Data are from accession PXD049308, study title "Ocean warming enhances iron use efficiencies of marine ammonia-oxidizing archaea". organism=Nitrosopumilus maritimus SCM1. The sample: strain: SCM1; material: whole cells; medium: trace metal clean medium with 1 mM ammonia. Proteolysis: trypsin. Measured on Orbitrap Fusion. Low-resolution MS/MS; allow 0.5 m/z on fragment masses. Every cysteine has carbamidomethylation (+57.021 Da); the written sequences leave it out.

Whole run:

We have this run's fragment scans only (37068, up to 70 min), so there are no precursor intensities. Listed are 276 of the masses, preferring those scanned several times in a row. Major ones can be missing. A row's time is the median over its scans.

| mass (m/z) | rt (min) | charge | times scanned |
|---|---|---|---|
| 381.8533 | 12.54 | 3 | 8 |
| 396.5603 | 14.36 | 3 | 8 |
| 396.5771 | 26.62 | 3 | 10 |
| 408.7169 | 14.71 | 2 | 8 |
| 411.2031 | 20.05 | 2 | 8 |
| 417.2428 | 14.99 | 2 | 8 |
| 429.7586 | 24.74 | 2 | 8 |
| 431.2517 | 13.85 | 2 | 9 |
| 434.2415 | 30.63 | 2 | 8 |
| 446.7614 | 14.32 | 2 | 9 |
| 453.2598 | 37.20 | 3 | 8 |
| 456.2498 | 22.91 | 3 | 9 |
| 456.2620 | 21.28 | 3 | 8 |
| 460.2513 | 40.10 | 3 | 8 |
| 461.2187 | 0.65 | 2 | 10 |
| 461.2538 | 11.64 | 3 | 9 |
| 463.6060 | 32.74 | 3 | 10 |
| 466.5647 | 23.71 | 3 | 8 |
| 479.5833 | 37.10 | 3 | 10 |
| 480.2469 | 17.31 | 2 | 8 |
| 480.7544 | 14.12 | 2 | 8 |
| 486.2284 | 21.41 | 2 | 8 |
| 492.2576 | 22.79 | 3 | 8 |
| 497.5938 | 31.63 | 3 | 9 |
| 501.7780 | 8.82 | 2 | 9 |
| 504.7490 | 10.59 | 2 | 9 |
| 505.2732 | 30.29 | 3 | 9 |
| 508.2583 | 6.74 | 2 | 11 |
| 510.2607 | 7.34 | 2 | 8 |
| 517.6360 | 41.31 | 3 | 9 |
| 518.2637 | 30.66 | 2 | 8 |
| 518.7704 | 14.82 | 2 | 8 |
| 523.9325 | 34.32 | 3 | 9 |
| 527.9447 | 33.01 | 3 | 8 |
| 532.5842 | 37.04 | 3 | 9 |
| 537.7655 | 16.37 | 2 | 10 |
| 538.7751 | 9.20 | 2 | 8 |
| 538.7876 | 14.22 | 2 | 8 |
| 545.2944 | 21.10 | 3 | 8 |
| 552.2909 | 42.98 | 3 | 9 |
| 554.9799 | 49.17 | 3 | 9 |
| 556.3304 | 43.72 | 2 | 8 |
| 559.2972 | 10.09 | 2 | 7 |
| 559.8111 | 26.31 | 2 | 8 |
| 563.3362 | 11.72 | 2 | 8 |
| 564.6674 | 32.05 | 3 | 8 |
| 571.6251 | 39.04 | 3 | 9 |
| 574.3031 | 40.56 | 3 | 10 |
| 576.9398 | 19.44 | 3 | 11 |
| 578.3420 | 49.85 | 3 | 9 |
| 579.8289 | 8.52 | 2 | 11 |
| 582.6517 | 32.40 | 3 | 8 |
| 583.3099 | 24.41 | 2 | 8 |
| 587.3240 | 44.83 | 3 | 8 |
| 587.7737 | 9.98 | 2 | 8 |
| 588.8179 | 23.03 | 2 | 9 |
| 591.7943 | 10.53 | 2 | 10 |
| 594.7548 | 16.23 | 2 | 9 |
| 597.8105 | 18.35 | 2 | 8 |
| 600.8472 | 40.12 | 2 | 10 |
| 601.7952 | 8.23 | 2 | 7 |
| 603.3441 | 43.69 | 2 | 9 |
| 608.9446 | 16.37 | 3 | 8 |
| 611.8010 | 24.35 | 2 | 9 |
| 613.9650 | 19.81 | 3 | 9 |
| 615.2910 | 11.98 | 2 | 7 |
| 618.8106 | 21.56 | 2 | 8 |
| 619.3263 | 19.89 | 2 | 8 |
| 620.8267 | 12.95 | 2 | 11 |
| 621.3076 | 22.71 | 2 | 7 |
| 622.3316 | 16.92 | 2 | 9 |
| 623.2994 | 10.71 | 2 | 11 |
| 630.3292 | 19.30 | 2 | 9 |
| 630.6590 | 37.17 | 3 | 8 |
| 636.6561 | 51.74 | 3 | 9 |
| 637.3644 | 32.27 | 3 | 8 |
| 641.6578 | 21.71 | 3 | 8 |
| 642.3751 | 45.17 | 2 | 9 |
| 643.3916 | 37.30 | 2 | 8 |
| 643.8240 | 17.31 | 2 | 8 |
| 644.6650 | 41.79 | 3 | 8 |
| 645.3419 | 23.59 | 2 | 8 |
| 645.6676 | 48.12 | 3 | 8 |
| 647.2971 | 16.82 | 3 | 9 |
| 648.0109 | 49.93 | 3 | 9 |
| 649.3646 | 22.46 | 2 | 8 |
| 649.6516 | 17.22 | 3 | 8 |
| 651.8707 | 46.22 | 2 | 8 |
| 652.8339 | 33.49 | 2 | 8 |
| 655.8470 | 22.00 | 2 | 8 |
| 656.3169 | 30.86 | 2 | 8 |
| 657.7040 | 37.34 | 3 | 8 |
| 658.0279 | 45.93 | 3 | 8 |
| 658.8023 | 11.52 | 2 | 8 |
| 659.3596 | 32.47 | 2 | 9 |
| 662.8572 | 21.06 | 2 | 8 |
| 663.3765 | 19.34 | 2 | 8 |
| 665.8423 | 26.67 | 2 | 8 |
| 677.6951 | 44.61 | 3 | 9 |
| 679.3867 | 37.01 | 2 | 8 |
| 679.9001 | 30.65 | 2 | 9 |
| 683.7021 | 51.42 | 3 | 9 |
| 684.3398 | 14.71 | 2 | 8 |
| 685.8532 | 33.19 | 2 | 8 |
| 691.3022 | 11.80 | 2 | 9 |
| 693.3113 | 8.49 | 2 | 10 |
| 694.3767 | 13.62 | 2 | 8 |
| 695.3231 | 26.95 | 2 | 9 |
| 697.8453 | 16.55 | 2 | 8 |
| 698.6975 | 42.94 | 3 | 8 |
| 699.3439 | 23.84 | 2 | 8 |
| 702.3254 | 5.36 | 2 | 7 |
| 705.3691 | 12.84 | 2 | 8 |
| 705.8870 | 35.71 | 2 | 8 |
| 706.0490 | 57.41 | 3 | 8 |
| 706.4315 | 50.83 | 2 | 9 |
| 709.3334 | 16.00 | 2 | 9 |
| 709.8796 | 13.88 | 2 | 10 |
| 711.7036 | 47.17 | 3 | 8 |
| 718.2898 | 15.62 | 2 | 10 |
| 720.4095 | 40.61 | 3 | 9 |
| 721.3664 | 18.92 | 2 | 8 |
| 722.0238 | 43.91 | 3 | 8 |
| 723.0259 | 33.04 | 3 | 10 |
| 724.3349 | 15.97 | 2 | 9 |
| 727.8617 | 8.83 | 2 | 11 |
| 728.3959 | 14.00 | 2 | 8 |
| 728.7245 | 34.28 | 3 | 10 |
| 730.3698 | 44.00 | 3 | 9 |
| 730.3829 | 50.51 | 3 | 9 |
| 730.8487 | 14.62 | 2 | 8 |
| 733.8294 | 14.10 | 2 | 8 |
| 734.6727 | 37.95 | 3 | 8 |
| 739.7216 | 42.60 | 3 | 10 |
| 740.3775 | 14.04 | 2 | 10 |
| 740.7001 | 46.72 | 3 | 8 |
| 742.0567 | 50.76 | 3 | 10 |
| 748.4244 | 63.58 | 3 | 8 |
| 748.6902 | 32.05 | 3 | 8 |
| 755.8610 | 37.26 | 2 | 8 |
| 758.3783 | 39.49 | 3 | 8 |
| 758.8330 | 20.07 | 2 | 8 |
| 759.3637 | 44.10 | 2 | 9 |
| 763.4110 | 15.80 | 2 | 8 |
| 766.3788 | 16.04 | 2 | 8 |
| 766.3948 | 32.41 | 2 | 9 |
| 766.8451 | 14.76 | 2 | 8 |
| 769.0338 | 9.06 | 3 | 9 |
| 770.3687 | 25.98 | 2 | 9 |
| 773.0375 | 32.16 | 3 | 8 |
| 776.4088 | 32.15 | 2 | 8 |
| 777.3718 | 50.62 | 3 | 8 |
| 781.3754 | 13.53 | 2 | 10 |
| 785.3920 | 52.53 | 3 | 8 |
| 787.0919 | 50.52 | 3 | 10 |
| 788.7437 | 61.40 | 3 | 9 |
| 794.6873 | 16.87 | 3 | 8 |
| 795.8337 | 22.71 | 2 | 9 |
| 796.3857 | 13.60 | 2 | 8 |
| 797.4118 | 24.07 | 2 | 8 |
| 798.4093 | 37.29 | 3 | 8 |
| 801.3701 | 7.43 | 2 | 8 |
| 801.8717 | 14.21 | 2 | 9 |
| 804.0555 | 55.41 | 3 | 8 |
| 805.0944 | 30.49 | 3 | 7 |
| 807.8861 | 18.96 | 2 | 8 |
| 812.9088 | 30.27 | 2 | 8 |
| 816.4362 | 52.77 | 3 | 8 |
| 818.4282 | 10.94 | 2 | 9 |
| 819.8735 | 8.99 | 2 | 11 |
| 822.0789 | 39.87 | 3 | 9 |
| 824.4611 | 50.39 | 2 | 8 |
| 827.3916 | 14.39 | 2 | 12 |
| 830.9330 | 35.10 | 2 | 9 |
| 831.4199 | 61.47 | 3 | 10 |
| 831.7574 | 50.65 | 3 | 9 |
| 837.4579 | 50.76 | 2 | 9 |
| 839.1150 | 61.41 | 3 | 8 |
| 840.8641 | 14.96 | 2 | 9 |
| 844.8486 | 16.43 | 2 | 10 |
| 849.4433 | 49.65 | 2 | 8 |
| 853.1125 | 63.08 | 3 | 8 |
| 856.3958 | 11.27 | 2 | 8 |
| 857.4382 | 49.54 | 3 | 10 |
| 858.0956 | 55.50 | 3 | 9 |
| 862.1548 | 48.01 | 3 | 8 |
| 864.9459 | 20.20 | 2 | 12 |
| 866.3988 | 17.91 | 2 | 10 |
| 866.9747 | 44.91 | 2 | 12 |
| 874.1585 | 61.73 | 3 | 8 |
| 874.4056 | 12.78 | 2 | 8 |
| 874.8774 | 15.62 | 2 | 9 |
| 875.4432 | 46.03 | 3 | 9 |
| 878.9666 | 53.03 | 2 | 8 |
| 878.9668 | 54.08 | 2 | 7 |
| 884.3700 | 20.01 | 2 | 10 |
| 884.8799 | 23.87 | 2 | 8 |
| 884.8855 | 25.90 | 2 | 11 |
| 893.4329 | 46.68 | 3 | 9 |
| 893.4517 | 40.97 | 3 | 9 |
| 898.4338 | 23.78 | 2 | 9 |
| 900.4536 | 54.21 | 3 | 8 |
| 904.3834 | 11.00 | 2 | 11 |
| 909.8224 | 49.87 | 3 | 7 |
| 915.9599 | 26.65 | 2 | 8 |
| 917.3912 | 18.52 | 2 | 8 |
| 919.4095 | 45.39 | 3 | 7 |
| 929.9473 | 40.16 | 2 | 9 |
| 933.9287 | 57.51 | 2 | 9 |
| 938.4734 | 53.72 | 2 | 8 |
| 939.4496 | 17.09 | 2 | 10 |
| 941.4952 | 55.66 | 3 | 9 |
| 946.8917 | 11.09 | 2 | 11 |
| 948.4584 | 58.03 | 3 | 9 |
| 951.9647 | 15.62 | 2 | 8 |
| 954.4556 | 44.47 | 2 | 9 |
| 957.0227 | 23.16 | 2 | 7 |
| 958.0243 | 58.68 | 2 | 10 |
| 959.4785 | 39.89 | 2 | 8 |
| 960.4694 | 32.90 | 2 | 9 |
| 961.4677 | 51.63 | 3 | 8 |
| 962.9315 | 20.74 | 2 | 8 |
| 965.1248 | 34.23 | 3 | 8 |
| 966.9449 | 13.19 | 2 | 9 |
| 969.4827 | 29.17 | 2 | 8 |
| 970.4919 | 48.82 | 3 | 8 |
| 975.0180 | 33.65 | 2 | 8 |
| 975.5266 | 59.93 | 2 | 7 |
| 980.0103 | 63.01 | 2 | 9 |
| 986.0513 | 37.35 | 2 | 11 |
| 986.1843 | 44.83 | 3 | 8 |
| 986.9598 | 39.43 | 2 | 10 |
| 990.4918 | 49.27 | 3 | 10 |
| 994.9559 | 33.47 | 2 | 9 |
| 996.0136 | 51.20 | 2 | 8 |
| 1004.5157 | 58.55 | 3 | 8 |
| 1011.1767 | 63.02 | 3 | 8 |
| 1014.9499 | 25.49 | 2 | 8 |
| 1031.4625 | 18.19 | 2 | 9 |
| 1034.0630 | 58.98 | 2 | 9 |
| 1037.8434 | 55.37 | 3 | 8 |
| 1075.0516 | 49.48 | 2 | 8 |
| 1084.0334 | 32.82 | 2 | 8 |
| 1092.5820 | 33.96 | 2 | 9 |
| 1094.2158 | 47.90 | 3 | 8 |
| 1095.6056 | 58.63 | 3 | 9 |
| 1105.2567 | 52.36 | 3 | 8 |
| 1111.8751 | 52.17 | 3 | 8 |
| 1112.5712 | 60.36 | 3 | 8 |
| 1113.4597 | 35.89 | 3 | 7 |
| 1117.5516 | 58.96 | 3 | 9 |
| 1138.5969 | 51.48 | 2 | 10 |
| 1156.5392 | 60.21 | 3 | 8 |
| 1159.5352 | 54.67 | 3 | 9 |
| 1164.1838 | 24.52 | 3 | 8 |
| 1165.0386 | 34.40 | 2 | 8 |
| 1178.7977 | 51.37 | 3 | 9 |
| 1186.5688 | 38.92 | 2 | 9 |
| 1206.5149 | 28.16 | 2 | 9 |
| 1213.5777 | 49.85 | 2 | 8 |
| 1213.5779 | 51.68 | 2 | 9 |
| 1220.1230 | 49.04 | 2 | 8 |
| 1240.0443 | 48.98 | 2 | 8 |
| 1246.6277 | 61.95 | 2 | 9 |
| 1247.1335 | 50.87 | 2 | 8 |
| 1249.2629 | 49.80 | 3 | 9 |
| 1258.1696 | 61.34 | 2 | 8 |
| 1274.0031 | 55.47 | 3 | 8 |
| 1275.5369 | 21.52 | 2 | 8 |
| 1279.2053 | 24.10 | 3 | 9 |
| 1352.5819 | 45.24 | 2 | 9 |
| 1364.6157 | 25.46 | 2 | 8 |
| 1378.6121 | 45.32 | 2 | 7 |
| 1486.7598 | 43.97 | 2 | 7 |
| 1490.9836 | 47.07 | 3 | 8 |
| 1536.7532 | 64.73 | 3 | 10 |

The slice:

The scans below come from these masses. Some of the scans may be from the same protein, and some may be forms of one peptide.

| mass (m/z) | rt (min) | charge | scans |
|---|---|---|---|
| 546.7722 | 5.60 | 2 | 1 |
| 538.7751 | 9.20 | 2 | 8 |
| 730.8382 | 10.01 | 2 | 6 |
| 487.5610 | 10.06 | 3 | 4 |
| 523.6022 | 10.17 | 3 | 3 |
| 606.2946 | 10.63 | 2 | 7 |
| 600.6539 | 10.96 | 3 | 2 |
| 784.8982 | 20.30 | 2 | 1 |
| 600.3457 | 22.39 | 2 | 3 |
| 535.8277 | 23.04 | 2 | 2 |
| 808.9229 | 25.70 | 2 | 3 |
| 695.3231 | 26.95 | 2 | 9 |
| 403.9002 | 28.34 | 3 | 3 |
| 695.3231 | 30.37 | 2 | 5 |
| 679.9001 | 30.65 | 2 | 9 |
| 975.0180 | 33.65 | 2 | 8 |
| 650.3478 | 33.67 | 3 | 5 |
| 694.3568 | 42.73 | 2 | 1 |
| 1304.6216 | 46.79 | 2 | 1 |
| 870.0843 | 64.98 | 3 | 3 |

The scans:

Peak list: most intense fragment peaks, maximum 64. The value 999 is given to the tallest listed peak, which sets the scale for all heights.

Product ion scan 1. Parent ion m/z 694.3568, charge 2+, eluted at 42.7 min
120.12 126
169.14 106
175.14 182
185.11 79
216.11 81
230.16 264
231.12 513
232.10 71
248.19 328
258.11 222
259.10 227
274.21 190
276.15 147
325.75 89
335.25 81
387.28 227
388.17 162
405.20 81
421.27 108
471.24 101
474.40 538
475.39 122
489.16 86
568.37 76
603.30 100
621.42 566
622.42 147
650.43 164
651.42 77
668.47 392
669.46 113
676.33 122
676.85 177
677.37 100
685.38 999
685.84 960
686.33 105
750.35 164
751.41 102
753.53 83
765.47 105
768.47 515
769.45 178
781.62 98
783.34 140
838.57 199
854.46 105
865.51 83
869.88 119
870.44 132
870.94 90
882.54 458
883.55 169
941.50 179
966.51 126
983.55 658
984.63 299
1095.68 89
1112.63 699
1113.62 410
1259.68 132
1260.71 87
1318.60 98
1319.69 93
Best hit: QFETNFFSIVR
Estimated probability: 99%
Peak assignments: y1 = 175.14; y2 = 274.21; y3 = 387.28; y4 = 474.40; y5 = 621.42; y6 = 768.47; y7 = 882.54; y8 = 983.55; y9 = 1112.63; y10 = 1259.68; b2 = 276.15; b3 = 405.20; y7-NH3 = 865.51; y8-NH3 = 966.51; b2-H2O = 258.11; b2-NH3 = 259.10; b4-NH3 = 489.16; b5-NH3 = 603.30; b6-NH3 = 750.35; a2 = 248.19; precursor-H2O(2+) = 685.38; imm(F) = 120.12; y4 13C = 475.39; y5 13C = 622.42; y6 13C = 769.45; y7 13C = 883.55; y8 13C = 984.63; y9 13C = 1113.62; y10 13C = 1260.71

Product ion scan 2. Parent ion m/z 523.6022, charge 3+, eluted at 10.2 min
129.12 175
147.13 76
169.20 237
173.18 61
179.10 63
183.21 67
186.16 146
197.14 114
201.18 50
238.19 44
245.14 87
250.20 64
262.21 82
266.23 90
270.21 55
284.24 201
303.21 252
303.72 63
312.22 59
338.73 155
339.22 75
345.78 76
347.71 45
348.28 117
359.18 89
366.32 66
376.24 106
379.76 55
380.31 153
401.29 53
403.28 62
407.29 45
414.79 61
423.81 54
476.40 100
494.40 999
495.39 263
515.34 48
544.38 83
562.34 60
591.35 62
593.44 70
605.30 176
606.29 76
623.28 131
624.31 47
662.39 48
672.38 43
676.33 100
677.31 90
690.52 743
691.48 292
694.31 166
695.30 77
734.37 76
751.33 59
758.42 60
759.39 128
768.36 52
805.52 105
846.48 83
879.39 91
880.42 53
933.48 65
Best hit: PM[+15.9949]NYTAGQPVPLHK
Estimated probability: 90%
Peak assignments: y1 = 147.13; y2 = 284.24; y4 = 494.40; y5 = 593.44; y6 = 690.52; y6(2+) = 345.78; b2 = 245.14; b3 = 359.18; b5 = 623.28; b6 = 694.31; b7 = 751.33; b7(2+) = 376.24; b8 = 879.39; y1-H2O = 129.12; y2-H2O = 266.23; y3-NH3 = 380.31; y4-H2O = 476.40; b5-H2O = 605.30; b6-H2O = 676.33; y4 13C = 495.39; b5 13C = 624.31; y6 13C = 691.48; b6 13C = 695.30; b8 13C = 880.42

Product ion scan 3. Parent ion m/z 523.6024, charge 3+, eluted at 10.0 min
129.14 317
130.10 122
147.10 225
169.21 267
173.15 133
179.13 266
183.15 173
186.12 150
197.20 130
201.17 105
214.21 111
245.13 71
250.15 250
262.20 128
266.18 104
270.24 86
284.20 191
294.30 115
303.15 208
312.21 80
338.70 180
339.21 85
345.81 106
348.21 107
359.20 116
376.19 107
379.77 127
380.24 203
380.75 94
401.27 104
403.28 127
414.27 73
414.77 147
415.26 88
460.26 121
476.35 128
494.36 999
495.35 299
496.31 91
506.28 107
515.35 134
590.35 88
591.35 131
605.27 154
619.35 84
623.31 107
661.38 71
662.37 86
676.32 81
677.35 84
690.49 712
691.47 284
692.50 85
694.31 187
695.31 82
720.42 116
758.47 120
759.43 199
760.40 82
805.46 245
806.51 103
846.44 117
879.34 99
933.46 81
Same precursor as scan 2 and at about the same time. The peaks in common include that scan's b5, b6, b7(2+), b8, y1, y2, y4 and y6.
Best hit: PM[+15.9949]NYTAGQPVPLHK
Estimated probability: 90%
Peak assignments: y1 = 147.10; y2 = 284.20; y4 = 494.36; y6 = 690.49; b2 = 245.13; b3 = 359.20; b5 = 623.31; b6 = 694.31; b7(2+) = 376.19; b8 = 879.34; y1-H2O = 129.14; y2-H2O = 266.18; y3-NH3 = 380.24; y4-H2O = 476.35; b5-H2O = 605.27; b6-H2O = 676.32; y4 13C = 495.35; y6 13C = 691.47; b6 13C = 695.31

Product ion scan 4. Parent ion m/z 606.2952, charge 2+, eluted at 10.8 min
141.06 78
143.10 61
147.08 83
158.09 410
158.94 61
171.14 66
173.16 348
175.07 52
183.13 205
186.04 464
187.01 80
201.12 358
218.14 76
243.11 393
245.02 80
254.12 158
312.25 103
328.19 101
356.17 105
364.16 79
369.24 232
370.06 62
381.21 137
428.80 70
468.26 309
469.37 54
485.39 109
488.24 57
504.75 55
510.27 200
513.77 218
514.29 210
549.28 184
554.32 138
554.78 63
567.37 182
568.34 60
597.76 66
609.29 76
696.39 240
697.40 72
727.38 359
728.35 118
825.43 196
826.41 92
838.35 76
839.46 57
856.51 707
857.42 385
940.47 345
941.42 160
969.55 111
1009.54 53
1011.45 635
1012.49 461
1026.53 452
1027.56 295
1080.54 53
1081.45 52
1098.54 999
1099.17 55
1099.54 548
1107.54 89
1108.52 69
Best hit: ISADESVEYAK
Estimated probability: 99%
Peak assignments: y1 = 147.08; y2 = 218.14; y3 = 381.21; y4 = 510.27; y5 = 609.29; y6 = 696.39; y7 = 825.43; y8 = 940.47; y9 = 1011.45; y10 = 1098.54; b2 = 201.12; y3-NH3 = 364.16; y10-H2O = 1080.54; b2-H2O = 183.13; b3-H2O = 254.12; b4-H2O = 369.24; a2 = 173.16; a5 = 488.24; b4-H2O 13C = 370.06; y6 13C = 697.40; y7 13C = 826.41; y8 13C = 941.42; y9 13C = 1012.49

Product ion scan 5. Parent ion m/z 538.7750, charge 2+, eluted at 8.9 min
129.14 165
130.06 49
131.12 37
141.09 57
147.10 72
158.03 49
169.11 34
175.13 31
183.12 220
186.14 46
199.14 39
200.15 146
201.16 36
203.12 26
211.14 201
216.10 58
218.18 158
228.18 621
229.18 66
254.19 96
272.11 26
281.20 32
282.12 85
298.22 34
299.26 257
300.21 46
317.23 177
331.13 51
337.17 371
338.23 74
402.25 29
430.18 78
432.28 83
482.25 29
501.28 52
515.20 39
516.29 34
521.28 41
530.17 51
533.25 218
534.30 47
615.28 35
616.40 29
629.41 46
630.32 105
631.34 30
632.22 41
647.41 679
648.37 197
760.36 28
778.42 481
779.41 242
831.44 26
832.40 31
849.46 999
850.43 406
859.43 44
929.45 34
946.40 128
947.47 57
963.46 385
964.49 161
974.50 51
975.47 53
Best hit: LNAMNTDVAK
Estimated probability: 99%
Peak assignments: y1 = 147.10; y2 = 218.18; y3 = 317.23; y4 = 432.28; y5 = 533.25; y6 = 647.41; y7 = 778.42; y8 = 849.46; y9 = 963.46; y9(2+) = 482.25; b2 = 228.18; b4 = 430.18; b8 = 859.43; y1-H2O = 129.14; y6-H2O = 629.41; y6-NH3 = 630.32; y8-NH3 = 832.40; y9-NH3 = 946.40; b2-NH3 = 211.14; b3-H2O = 281.20; b3-NH3 = 282.12; a4 = 402.25; a2 or y2-H2O = 200.15; b3 or y3-H2O = 299.26; y5 13C = 534.30; y6-NH3 13C = 631.34; y6 13C = 648.37; y7 13C = 779.41; y8 13C = 850.43; y9-NH3 13C = 947.47; y9 13C = 964.49

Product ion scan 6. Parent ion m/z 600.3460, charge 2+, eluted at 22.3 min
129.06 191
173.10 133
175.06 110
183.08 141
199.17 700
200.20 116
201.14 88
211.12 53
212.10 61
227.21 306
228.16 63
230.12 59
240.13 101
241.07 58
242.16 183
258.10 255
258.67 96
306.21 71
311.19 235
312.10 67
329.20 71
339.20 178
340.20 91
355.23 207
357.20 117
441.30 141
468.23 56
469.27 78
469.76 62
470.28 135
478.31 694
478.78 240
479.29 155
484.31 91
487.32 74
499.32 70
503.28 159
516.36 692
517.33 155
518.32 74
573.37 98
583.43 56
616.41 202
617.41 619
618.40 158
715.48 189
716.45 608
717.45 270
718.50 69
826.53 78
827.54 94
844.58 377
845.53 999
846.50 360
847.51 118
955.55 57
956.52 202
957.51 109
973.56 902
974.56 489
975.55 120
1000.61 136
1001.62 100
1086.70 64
Best hit: IIQEVTPIMR
Estimated probability: 99%
Peak assignments: y1 = 175.06; y2 = 306.21; y4 = 516.36; y5 = 617.41; y6 = 716.45; y7 = 845.53; y8 = 973.56; y8(2+) = 487.32; y9 = 1086.70; b2 = 227.21; b3 = 355.23; b4 = 484.31; b5 = 583.43; y4-NH3 = 499.32; y8-H2O = 955.55; y8-NH3 = 956.52; y8-H2O(2+) = 478.31; a2 = 199.17; y4 13C = 517.33; y5 13C = 618.40; y6 13C = 717.45; y7 13C = 846.50; y8-NH3 13C = 957.51; y8 13C = 974.56

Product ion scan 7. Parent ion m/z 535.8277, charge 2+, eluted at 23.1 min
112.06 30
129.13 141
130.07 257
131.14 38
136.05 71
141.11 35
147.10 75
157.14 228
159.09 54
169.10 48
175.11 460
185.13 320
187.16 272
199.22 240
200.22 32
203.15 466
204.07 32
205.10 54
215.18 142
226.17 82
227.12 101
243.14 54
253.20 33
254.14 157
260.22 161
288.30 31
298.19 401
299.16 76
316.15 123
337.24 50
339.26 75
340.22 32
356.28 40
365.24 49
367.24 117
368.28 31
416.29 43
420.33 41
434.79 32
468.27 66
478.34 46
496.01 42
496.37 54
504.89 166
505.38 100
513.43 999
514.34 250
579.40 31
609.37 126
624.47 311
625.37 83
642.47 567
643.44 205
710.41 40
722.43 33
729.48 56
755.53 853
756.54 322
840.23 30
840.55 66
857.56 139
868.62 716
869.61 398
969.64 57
Best hit: TTLIEPGVIK
Estimated probability: 99%
Peak assignments: y1 = 147.10; y2 = 260.22; y4 = 416.29; y5 = 513.43; y6 = 642.47; y7 = 755.53; y8 = 868.62; y8(2+) = 434.79; y9 = 969.64; b2 = 203.15; b3 = 316.15; y1-H2O = 129.13; y1-NH3 = 130.07; y2-NH3 = 243.14; y5-NH3 = 496.37; b2-H2O = 185.13; b3-H2O = 298.19; a2 = 175.11; a3 = 288.30; y5 13C = 514.34; y6 13C = 643.44; y7 13C = 756.54; y8 13C = 869.61

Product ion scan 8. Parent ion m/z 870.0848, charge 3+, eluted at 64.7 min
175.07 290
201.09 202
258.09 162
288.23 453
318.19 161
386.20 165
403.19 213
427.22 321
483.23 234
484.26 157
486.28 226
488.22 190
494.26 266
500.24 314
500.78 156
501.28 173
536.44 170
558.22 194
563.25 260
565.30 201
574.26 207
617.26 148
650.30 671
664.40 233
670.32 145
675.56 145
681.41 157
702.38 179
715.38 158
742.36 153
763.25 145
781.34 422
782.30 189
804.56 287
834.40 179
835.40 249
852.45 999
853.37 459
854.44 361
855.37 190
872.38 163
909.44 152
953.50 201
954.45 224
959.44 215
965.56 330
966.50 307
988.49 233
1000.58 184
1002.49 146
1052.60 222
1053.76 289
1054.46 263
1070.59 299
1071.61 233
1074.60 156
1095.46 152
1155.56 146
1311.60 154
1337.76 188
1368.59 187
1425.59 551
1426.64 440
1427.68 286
Best hit: QPTIAAVNGFALGGGCELAMSCDIR
Estimated probability: 99%
Peak assignments: y1 = 175.07; y2 = 288.23; y3 = 403.19; y4 = 563.25; y5 = 650.30; y6 = 781.34; y8 = 965.56; y11 = 1311.60; y12 = 1368.59; y13 = 1425.59; b7 = 681.41; b10(2+) = 500.24; b11 = 1070.59; y3-NH3 = 386.20; b5-NH3 = 494.26; b6-NH3 = 565.30; b7-NH3 = 664.40; b11-H2O = 1052.60; y8(2+) or a5 = 483.23; b9-H2O or y7-H2O = 834.40; b9-NH3 or y7-NH3 = 835.40; b9 or y7 = 852.45; y6 13C = 782.30; b11 13C = 1071.61; y13 13C = 1426.64

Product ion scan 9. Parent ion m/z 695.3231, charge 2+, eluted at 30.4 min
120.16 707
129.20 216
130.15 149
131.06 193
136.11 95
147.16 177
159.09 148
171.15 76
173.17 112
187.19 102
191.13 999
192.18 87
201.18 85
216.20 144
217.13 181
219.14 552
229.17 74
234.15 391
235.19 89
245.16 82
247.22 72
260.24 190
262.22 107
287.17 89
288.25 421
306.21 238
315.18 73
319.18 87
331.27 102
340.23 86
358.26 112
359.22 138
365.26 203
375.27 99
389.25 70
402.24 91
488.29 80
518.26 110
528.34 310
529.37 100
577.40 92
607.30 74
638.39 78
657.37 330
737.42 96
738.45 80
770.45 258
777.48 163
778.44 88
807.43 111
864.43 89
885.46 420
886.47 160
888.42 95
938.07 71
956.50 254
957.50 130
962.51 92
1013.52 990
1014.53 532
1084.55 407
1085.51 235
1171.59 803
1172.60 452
Best hit: AFSAGADIEYMSK
Estimated probability: 99%
Peak assignments: y1 = 147.16; y2 = 234.15; y3 = 365.26; y4 = 528.34; y5 = 657.37; y6 = 770.45; y7 = 885.46; y8 = 956.50; y9 = 1013.52; y10 = 1084.55; y11 = 1171.59; b2 = 219.14; b3 = 306.21; y1-H2O = 129.20; y2-H2O = 216.20; y2-NH3 = 217.13; b2-H2O = 201.18; b3-H2O = 288.25; b4-H2O = 359.22; b6-NH3 = 488.29; a2 = 191.13; imm(F) = 120.16; imm(Y) = 136.11; y4 13C = 529.37; y7 13C = 886.47; y8 13C = 957.50; y9 13C = 1014.53; y10 13C = 1085.51; y11 13C = 1172.60

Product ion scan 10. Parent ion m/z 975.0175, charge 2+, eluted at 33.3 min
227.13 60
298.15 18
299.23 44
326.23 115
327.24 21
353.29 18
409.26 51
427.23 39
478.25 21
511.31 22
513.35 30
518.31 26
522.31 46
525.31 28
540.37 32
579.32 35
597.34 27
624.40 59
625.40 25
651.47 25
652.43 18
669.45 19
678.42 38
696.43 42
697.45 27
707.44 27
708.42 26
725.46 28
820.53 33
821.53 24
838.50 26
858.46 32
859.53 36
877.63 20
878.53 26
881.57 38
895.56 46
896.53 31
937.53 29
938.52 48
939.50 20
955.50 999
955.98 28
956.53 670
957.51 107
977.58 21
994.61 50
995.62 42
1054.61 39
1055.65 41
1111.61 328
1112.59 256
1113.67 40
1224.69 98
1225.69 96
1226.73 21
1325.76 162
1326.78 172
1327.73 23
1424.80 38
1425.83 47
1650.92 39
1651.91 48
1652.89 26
Best hit: LGQPEVTIGVPPGWGGTQR
Estimated probability: 99%
Peak assignments: y5 = 518.31; y8 = 858.46; y9 = 955.50; y9(2+) = 478.25; y10 = 1054.61; y11 = 1111.61; y12 = 1224.69; y13 = 1325.76; y14 = 1424.80; y16 = 1650.92; b3 = 299.23; b5 = 525.31; b6 = 624.40; b7 = 725.46; b8 = 838.50; b9 = 895.56; b10 = 994.61; y9-H2O = 937.53; y9-NH3 = 938.52; b7-H2O = 707.44; b8-H2O = 820.53; b9-H2O = 877.63; b9-NH3 = 878.53; b10-NH3 = 977.58; b6 13C = 625.40; b9 13C = 896.53; y9-NH3 13C = 939.50; y11 13C = 1112.59; y16 13C = 1651.91

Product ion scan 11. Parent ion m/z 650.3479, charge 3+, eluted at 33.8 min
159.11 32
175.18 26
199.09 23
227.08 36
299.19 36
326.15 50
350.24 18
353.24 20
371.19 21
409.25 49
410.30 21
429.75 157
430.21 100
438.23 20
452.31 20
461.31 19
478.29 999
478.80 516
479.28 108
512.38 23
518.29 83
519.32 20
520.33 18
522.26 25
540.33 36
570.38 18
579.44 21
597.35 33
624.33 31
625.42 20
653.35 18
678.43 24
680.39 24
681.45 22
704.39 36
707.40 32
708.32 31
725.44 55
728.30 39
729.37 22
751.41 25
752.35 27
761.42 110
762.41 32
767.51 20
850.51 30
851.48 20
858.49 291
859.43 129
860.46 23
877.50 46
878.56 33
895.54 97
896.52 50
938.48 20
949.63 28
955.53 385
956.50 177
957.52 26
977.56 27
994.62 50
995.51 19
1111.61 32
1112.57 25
Same neutral mass as scan 10, in a different charge state. Shared peaks include that scan's b7, b9, b10, y5, y8, y9, y9(2+) and y11.
Best hit: LGQPEVTIGVPPGWGGTQR
Estimated probability: 99%
Peak assignments: y1 = 175.18; y4 = 461.31; y5 = 518.29; y6 = 704.39; y7 = 761.42; y8 = 858.49; y8(2+) = 429.75; y9 = 955.53; y9(2+) = 478.29; y11 = 1111.61; b3 = 299.19; b6 = 624.33; b7 = 725.44; b9 = 895.54; b10 = 994.62; y9-NH3 = 938.48; b9-H2O = 877.50; b10-NH3 = 977.56; imm(W) = 159.11; y5 13C = 519.32; y7 13C = 762.41; y8 13C = 859.43; b9-H2O 13C = 878.56; b9 13C = 896.52; y9 13C = 956.50; b10 13C = 995.51; y11 13C = 1112.57

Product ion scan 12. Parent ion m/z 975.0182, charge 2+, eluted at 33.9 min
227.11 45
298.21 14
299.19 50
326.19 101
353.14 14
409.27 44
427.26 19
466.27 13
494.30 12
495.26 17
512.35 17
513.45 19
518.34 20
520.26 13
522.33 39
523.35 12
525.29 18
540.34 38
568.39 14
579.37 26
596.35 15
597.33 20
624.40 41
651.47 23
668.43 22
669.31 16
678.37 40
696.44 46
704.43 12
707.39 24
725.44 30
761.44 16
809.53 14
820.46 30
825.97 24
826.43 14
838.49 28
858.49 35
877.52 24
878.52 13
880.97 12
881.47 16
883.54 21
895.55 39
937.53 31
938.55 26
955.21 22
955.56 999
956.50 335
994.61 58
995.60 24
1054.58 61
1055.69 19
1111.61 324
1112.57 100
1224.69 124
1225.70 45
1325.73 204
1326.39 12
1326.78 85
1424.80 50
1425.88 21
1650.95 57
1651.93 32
Same neutral mass as scan 11, in a different charge state and at about the same time. Recurring here: that scan's b9, b10, y5, y6, y7, y8, y9 and y11.
Best hit: LGQPEVTIGVPPGWGGTQR
Estimated probability: 99%
Peak assignments: y5 = 518.34; y6 = 704.43; y7 = 761.44; y8 = 858.49; y9 = 955.56; y10 = 1054.58; y11 = 1111.61; y12 = 1224.69; y13 = 1325.73; y14 = 1424.80; y16 = 1650.95; y16(2+) = 825.97; b3 = 299.19; b5 = 525.29; b6 = 624.40; b7 = 725.44; b8 = 838.49; b9 = 895.55; b10 = 994.61; y9-H2O = 937.53; b7-H2O = 707.39; b8-H2O = 820.46; b9-H2O = 877.52; y9 13C = 956.50; b10 13C = 995.60; y10 13C = 1055.69; y11 13C = 1112.57; y12 13C = 1225.70; y14 13C = 1425.88; y16 13C = 1651.93

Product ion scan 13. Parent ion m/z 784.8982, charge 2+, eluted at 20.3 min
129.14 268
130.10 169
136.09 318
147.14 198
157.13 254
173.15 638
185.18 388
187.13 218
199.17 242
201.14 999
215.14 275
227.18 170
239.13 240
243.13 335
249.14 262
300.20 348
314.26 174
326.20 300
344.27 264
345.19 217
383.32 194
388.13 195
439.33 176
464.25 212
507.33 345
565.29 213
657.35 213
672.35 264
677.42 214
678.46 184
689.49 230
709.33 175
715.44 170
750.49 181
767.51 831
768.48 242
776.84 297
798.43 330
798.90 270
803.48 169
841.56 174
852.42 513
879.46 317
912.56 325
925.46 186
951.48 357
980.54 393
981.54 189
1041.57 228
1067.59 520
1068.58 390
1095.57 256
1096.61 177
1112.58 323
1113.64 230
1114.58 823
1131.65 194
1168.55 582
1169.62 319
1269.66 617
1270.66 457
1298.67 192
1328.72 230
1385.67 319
Best hit: SLVTTSTSDGICTVK
Estimated probability: 99%
Peak assignments: y1 = 147.14; y4 = 507.33; y6 = 677.42; y8 = 879.46; y9 = 980.54; y10 = 1067.59; y11 = 1168.55; y12 = 1269.66; b2 = 201.14; b3 = 300.20; y1-H2O = 129.14; b4-H2O = 383.32; b7-H2O = 672.35; a2 = 173.15; y9 13C = 981.54; y10 13C = 1068.58; y11 13C = 1169.62; y12 13C = 1270.66

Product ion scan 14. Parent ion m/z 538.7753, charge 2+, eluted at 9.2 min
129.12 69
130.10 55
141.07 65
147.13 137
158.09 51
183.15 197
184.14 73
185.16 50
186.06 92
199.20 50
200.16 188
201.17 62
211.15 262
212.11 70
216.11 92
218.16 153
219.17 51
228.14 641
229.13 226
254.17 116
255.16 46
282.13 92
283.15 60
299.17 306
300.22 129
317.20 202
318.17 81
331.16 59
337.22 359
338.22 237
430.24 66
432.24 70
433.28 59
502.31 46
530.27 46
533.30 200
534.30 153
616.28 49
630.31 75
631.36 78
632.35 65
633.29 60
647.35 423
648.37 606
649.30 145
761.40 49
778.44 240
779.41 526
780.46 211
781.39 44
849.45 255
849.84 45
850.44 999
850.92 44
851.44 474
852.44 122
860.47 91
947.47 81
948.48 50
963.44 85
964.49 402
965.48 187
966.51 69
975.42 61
Same precursor as scan 5 and at about the same time. Shared peaks include that scan's y2, y3, y4, y5, y6, y7, y8 and y9.
Best hit: LNAMNTDVAK
Estimated probability: 99%
Peak assignments: y1 = 147.13; y2 = 218.16; y3 = 317.20; y4 = 432.24; y5 = 533.30; y6 = 647.35; y7 = 778.44; y8 = 849.45; y9 = 963.44; b2 = 228.14; b3 = 299.17; b4 = 430.24; y1-H2O = 129.12; y6-NH3 = 630.31; y7-NH3 = 761.40; b2-NH3 = 211.15; b3-NH3 = 282.13; a2 or y2-H2O = 200.16

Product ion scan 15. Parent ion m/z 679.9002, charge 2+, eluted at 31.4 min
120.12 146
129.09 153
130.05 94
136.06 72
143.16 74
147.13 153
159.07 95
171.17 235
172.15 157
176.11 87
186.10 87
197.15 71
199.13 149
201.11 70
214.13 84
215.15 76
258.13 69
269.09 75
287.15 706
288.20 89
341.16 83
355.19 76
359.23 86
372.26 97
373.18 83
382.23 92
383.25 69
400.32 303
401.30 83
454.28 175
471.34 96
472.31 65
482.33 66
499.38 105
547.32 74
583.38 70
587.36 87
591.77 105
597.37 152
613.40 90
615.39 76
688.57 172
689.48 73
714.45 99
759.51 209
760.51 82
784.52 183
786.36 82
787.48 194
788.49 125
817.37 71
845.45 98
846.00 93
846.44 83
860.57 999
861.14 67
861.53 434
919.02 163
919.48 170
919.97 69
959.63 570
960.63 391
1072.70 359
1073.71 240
Best hit: TGQLVTATVELVK
Estimated probability: 99%
Peak assignments: y1 = 147.13; y3 = 359.23; y5 = 587.36; y6 = 688.57; y7 = 759.51; y8 = 860.57; y9 = 959.63; y10 = 1072.70; b2 = 159.07; b3 = 287.15; b4 = 400.32; b5 = 499.38; y1-H2O = 129.09; b3-H2O = 269.09; b4-H2O = 382.23; b5-NH3 = 482.33; b6-NH3 = 583.38; a4 = 372.26; a5 or y4-NH3 = 471.34; b4 13C = 401.30; y6 13C = 689.48; y7 13C = 760.51; y9 13C = 960.63; y10 13C = 1073.71

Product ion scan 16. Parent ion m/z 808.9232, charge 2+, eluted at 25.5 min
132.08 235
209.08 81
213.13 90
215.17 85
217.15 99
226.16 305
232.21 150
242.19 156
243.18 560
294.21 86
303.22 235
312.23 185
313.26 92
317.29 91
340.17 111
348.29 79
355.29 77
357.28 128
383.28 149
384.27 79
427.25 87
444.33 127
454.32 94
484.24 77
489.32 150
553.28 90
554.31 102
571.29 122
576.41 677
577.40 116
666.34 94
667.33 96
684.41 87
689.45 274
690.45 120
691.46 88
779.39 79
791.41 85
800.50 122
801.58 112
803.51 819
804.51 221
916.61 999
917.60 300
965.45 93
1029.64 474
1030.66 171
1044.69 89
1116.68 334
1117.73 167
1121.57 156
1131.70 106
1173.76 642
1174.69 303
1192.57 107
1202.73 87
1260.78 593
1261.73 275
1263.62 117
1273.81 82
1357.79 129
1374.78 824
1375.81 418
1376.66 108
Best hit: NQNSGSIINISSVAGR
Estimated probability: 99%
Peak assignments: y2 = 232.21; y3 = 303.22; y5 = 489.32; y6 = 576.41; y7 = 689.45; y8 = 803.51; y9 = 916.61; y10 = 1029.64; y11 = 1116.68; y12 = 1173.76; y13 = 1260.78; y14 = 1374.78; b2 = 243.18; b3 = 357.28; b4 = 444.33; b2-NH3 = 226.16; b3-NH3 = 340.17; b4-NH3 = 427.25; b5-NH3 = 484.24; b6-NH3 = 571.29; b7-NH3 = 684.41; a2 or y2-NH3 = 215.17; y14-NH3 or a14 = 1357.79; y6 13C = 577.40; y7 13C = 690.45; y8 13C = 804.51; y9 13C = 917.60; y10 13C = 1030.66; y11 13C = 1117.73; y12 13C = 1174.69; y13 13C = 1261.73; y14 13C = 1375.81

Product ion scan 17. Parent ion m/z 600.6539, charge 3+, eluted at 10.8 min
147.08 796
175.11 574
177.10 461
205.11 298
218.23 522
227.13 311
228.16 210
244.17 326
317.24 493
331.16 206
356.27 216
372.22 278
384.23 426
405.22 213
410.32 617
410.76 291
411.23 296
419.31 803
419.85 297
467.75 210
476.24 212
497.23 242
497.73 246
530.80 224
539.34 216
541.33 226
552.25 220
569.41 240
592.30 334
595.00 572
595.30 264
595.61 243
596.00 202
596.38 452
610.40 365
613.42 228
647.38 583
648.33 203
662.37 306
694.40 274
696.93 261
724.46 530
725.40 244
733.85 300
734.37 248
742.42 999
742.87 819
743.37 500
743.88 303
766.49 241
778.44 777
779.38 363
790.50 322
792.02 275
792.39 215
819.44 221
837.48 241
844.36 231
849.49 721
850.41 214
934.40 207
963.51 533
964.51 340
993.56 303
Compared with scan 14, this peptide measures about 723.40 Da heavier. Recurring here: scan 14's y1, y2, y3, y6, y7, y8 and y9.
Best hit: INRPDKLNAMNTDVAK
Estimated probability: 99%
Peak assignments: y1 = 147.08; y2 = 218.23; y3 = 317.24; y6 = 647.38; y7 = 778.44; y8 = 849.49; y9 = 963.51; y15(2+) = 844.36; b3 = 384.23; b5 = 596.38; b6 = 724.46; b7 = 837.48; b7(2+) = 419.31; b8(2+) = 476.24; b13(2+) = 742.42; b14(2+) = 792.02; b15(3+) = 552.25; a3 = 356.27; precursor-H2O(3+) = 595.00; y6 13C = 648.33; b6 13C = 725.40; y7 13C = 779.38; y8 13C = 850.41; y9 13C = 964.51

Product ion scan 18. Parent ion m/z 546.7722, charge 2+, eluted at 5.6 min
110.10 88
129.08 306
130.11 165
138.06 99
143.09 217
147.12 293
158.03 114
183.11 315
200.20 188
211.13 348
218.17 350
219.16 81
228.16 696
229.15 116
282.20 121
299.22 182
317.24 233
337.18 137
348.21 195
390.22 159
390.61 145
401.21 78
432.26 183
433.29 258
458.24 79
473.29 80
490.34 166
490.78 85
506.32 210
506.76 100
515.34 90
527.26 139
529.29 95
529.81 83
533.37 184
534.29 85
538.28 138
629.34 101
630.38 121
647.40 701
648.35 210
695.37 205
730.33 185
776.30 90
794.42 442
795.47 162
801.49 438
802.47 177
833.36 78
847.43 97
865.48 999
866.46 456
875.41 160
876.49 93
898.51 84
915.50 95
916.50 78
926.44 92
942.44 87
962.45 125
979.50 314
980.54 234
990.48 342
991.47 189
Compared with scan 14, this peptide measures about 15.99 Da heavier. The peaks in common include that scan's b2, b3, y1, y2, y3, y4, y5 and y6. Moved by the same mass: scan 14's y7 to 794.42, y8 to 865.48, y9 to 979.50.
Best hit: LNAM[+15.9949]NTDVAK
Estimated probability: 99%
Peak assignments: y1 = 147.12; y2 = 218.17; y3 = 317.24; y4 = 432.26; y5 = 533.37; y6 = 647.40; y7 = 794.42; y8 = 865.48; y8(2+) = 433.29; y9 = 979.50; y9(2+) = 490.34; b2 = 228.16; b3 = 299.22; b7 = 776.30; b8 = 875.41; y1-H2O = 129.08; y5-H2O = 515.34; y6-H2O = 629.34; y6-NH3 = 630.38; y9-NH3 = 962.45; b2-NH3 = 211.13; b3-NH3 = 282.20; a2 or y2-H2O = 200.20; y8-H2O or a8 = 847.43; y5 13C = 534.29; y6 13C = 648.35; y7 13C = 795.47; y8 13C = 866.46; b8 13C = 876.49; y9 13C = 980.54

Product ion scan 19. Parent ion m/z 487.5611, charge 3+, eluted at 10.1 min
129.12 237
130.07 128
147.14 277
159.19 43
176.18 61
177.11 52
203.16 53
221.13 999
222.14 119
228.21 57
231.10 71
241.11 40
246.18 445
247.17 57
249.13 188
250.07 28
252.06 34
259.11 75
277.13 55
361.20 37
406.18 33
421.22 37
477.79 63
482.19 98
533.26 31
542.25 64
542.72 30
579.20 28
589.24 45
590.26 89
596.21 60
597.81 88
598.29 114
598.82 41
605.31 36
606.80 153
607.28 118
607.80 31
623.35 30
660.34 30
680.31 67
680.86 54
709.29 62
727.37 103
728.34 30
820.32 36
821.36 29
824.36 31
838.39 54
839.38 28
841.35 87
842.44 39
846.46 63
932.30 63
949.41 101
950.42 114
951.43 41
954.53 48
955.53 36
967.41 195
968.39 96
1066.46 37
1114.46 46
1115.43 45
Best hit: TFEELNHNDDVK
Estimated probability: 99%
Peak assignments: y1 = 147.14; y2 = 246.18; y3 = 361.20; y5 = 590.26; y6 = 727.37; y7 = 841.35; y7(2+) = 421.22; y8 = 954.53; y8(2+) = 477.79; y10(2+) = 606.80; y11(2+) = 680.31; b2 = 249.13; y1-H2O = 129.12; y2-H2O = 228.21; y6-H2O = 709.29; y7-NH3 = 824.36; y9-NH3 = 1066.46; y10-H2O(2+) = 597.81; b2-H2O = 231.10; b8-H2O = 967.41; a2 = 221.13; y6 13C = 728.34; y7 13C = 842.44; y8 13C = 955.53; b8-H2O 13C = 968.39

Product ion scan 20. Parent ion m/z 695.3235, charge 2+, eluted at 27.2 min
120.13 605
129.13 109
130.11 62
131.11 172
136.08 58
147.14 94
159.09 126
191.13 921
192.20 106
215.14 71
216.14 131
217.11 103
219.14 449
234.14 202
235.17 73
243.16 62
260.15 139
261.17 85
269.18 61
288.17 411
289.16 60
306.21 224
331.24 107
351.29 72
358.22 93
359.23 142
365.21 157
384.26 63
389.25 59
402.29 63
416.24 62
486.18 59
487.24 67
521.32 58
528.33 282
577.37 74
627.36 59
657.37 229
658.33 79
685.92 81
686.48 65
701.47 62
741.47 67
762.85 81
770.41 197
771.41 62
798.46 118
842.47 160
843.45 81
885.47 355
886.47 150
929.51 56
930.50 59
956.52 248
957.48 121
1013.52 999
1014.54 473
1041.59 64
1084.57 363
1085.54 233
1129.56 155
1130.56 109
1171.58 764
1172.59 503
Same precursor as scan 9, but 3 min earlier. The peaks in common include that scan's y4, y5, y6, y7, y8, y9, y10 and y11.
Best hit: AFSAGADIEYMSK
Estimated probability: 99%
Peak assignments: y1 = 147.14; y2 = 234.14; y3 = 365.21; y4 = 528.33; y5 = 657.37; y6 = 770.41; y7 = 885.47; y8 = 956.52; y9 = 1013.52; y10 = 1084.57; y11 = 1171.58; b2 = 219.14; b3 = 306.21; y1-H2O = 129.13; y2-H2O = 216.14; y11-H2O(2+) = 577.37; b3-H2O = 288.17; b4-H2O = 359.23; b5-H2O = 416.24; b6-H2O = 487.24; a2 = 191.13; precursor-H2O(2+) = 686.48; imm(F) = 120.13; imm(Y) = 136.08; y5 13C = 658.33; y6 13C = 771.41; y7 13C = 886.47; y8 13C = 957.48; y9 13C = 1014.54; y10 13C = 1085.54; y11 13C = 1172.59

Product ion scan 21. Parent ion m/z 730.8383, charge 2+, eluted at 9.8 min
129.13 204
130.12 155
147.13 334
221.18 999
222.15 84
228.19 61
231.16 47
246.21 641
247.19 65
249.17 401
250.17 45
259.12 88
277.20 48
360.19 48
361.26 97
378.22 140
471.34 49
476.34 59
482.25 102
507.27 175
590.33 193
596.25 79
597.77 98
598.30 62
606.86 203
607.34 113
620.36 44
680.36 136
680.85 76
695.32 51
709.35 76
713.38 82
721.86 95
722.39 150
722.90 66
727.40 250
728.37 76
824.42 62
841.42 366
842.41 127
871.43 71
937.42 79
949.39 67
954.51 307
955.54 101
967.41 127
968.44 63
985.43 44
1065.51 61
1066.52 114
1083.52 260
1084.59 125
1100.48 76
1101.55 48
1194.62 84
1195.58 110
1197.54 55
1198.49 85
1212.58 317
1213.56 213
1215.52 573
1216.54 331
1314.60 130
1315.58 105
Same neutral mass as scan 19, in a different charge state and at about the same time. Shared peaks include scan 19's y2, y3, y5, y6, y7, y8, y10(2+) and y11(2+).
Best hit: TFEELNHNDDVK
Estimated probability: 99%
Peak assignments: y1 = 147.13; y2 = 246.21; y3 = 361.26; y4 = 476.34; y5 = 590.33; y6 = 727.40; y7 = 841.42; y8 = 954.51; y9 = 1083.52; y10 = 1212.58; y10(2+) = 606.86; y11(2+) = 680.36; b2 = 249.17; b3 = 378.22; b4 = 507.27; b5 = 620.36; b7 = 871.43; b8 = 985.43; b9 = 1100.48; b10 = 1215.52; b11 = 1314.60; y1-H2O = 129.13; y2-H2O = 228.19; y6-H2O = 709.35; y7-NH3 = 824.42; y8-NH3 = 937.42; y9-H2O = 1065.51; y9-NH3 = 1066.52; y10-H2O = 1194.62; y10-NH3 = 1195.58; y10-H2O(2+) = 597.77; b2-H2O = 231.16; b3-H2O = 360.19; b8-H2O = 967.41; b10-H2O = 1197.54; b10-NH3 = 1198.49; a2 = 221.18; precursor-H2O(2+) = 721.86; y6 13C = 728.37; y7 13C = 842.41; y8 13C = 955.54; y9 13C = 1084.59; b9 13C = 1101.55; y10 13C = 1213.56; b10 13C = 1216.54; b11 13C = 1315.58

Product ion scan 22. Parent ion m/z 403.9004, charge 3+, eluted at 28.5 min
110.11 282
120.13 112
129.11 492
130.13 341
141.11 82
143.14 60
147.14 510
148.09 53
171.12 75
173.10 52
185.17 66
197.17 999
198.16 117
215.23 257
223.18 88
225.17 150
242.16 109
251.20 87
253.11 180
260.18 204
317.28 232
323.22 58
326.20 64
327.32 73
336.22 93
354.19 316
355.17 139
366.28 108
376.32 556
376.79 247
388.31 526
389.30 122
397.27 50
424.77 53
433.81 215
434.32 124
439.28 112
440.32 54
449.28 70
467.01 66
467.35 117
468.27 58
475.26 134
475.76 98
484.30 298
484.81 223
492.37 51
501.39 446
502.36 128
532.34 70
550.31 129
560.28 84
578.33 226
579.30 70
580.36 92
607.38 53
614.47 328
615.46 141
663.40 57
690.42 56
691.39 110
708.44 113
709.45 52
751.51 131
Best hit: ELTDHILAGLK
Estimated probability: 99%
Peak assignments: y1 = 147.14; y2 = 260.18; y3 = 317.28; y4 = 388.31; y5 = 501.39; y5(2+) = 251.20; y6 = 614.47; y7 = 751.51; y7(2+) = 376.32; y8(2+) = 433.81; y9(2+) = 484.30; y1-H2O = 129.11; y8-H2O(2+) = 424.77; b2-H2O = 225.17; b3-H2O = 326.20; b5-H2O = 578.33; b6-H2O = 691.39; a2 = 215.23; imm(H) = 110.11; y4 13C = 389.30; y5 13C = 502.36; b5-H2O 13C = 579.30; y6 13C = 615.46

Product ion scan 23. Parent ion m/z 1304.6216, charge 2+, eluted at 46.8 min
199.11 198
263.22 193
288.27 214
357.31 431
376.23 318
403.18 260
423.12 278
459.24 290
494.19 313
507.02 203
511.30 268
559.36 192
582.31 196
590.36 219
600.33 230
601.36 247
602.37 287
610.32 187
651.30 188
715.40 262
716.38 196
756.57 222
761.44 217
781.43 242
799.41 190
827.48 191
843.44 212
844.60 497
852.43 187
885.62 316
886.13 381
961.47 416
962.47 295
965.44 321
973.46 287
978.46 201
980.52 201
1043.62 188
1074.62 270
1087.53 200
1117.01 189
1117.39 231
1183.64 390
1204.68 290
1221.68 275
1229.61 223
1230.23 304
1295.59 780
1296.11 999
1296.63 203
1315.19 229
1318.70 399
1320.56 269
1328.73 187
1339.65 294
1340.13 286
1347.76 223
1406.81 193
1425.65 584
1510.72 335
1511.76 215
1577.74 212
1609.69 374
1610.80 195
Same neutral mass as scan 8, in a different charge state, but 18 min earlier. The peaks in common include scan 8's y2, y3, y6, y8 and y13.
Best hit: QPTIAAVNGFALGGGCELAMSCDIR
Estimated probability: 90%
Peak assignments: y2 = 288.27; y3 = 403.18; y6 = 781.43; y8 = 965.44; y13 = 1425.65; y15 = 1609.69; b5 = 511.30; b6 = 582.31; b12 = 1183.64; b4-NH3 = 423.12; b5-NH3 = 494.19; b9 or y7 = 852.43; precursor-H2O(2+) = 1295.59; y15 13C = 1610.80

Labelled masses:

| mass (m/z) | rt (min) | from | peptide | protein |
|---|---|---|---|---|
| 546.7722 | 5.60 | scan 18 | LNAM[+15.9949]NTDVAK | Enoyl-CoA hydratase/isomerase (A9A2G5) |
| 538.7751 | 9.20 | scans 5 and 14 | LNAMNTDVAK | Enoyl-CoA hydratase/isomerase (A9A2G5) |
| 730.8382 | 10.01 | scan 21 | TFEELNHNDDVK | Enoyl-CoA hydratase/isomerase (A9A2G5) |
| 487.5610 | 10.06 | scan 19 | TFEELNHNDDVK | Enoyl-CoA hydratase/isomerase (A9A2G5) |
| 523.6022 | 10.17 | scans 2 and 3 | PM[+15.9949]NYTAGQPVPLHK | 4Fe-4S ferredoxin iron-sulfur binding domain protein (A9A4X9) |
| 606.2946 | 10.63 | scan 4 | ISADESVEYAK | Enoyl-CoA hydratase/isomerase (A9A2G5) |
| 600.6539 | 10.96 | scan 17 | INRPDKLNAMNTDVAK | Enoyl-CoA hydratase/isomerase (A9A2G5) |
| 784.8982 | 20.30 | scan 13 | SLVTTSTSDGICTVK | Enoyl-CoA hydratase/isomerase (A9A2G5) |
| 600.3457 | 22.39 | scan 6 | IIQEVTPIMR | Short-chain dehydrogenase/reductase SDR (A9A2H8) |
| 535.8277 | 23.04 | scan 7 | TTLIEPGVIK | Short-chain dehydrogenase/reductase SDR (A9A2H8) |
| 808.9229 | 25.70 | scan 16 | NQNSGSIINISSVAGR | Short-chain dehydrogenase/reductase SDR (A9A2H8) |
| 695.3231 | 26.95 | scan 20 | AFSAGADIEYMSK | Enoyl-CoA hydratase/isomerase (A9A2G5) |
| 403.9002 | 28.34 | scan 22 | ELTDHILAGLK | Short-chain dehydrogenase/reductase SDR (A9A2H8) |
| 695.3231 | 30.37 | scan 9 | AFSAGADIEYMSK | Enoyl-CoA hydratase/isomerase (A9A2G5) |
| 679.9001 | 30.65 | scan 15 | TGQLVTATVELVK | Enoyl-CoA hydratase/isomerase (A9A2G5) |
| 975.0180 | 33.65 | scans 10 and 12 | LGQPEVTIGVPPGWGGTQR | Enoyl-CoA hydratase/isomerase (A9A2G5) |
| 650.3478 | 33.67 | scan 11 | LGQPEVTIGVPPGWGGTQR | Enoyl-CoA hydratase/isomerase (A9A2G5) |
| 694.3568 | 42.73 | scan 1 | QFETNFFSIVR | Short-chain dehydrogenase/reductase SDR (A9A2H8) |
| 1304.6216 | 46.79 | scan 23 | QPTIAAVNGFALGGGCELAMSCDIR | Enoyl-CoA hydratase/isomerase (A9A2G5) |
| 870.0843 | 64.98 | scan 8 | QPTIAAVNGFALGGGCELAMSCDIR | Enoyl-CoA hydratase/isomerase (A9A2G5) |

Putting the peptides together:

- Scans 1, 6, 7, 16 and 22: 5 peptides of Short-chain dehydrogenase/reductase SDR (Nmar_1321, A9A2H8). These scans cover residues 106-142, 176-185 and 205-215 of its 276 residues.
- Scans 4, 5, 8, 9, 10, 11, 12, 13, 14, 15, 17, 18, 19, 20, 21 and 23: 9 peptides of Enoyl-CoA hydratase/isomerase (Nmar_1308, A9A2G5). These scans cover residues 2-32, 37-48, 59-120 and 128-146 of its 253 residues.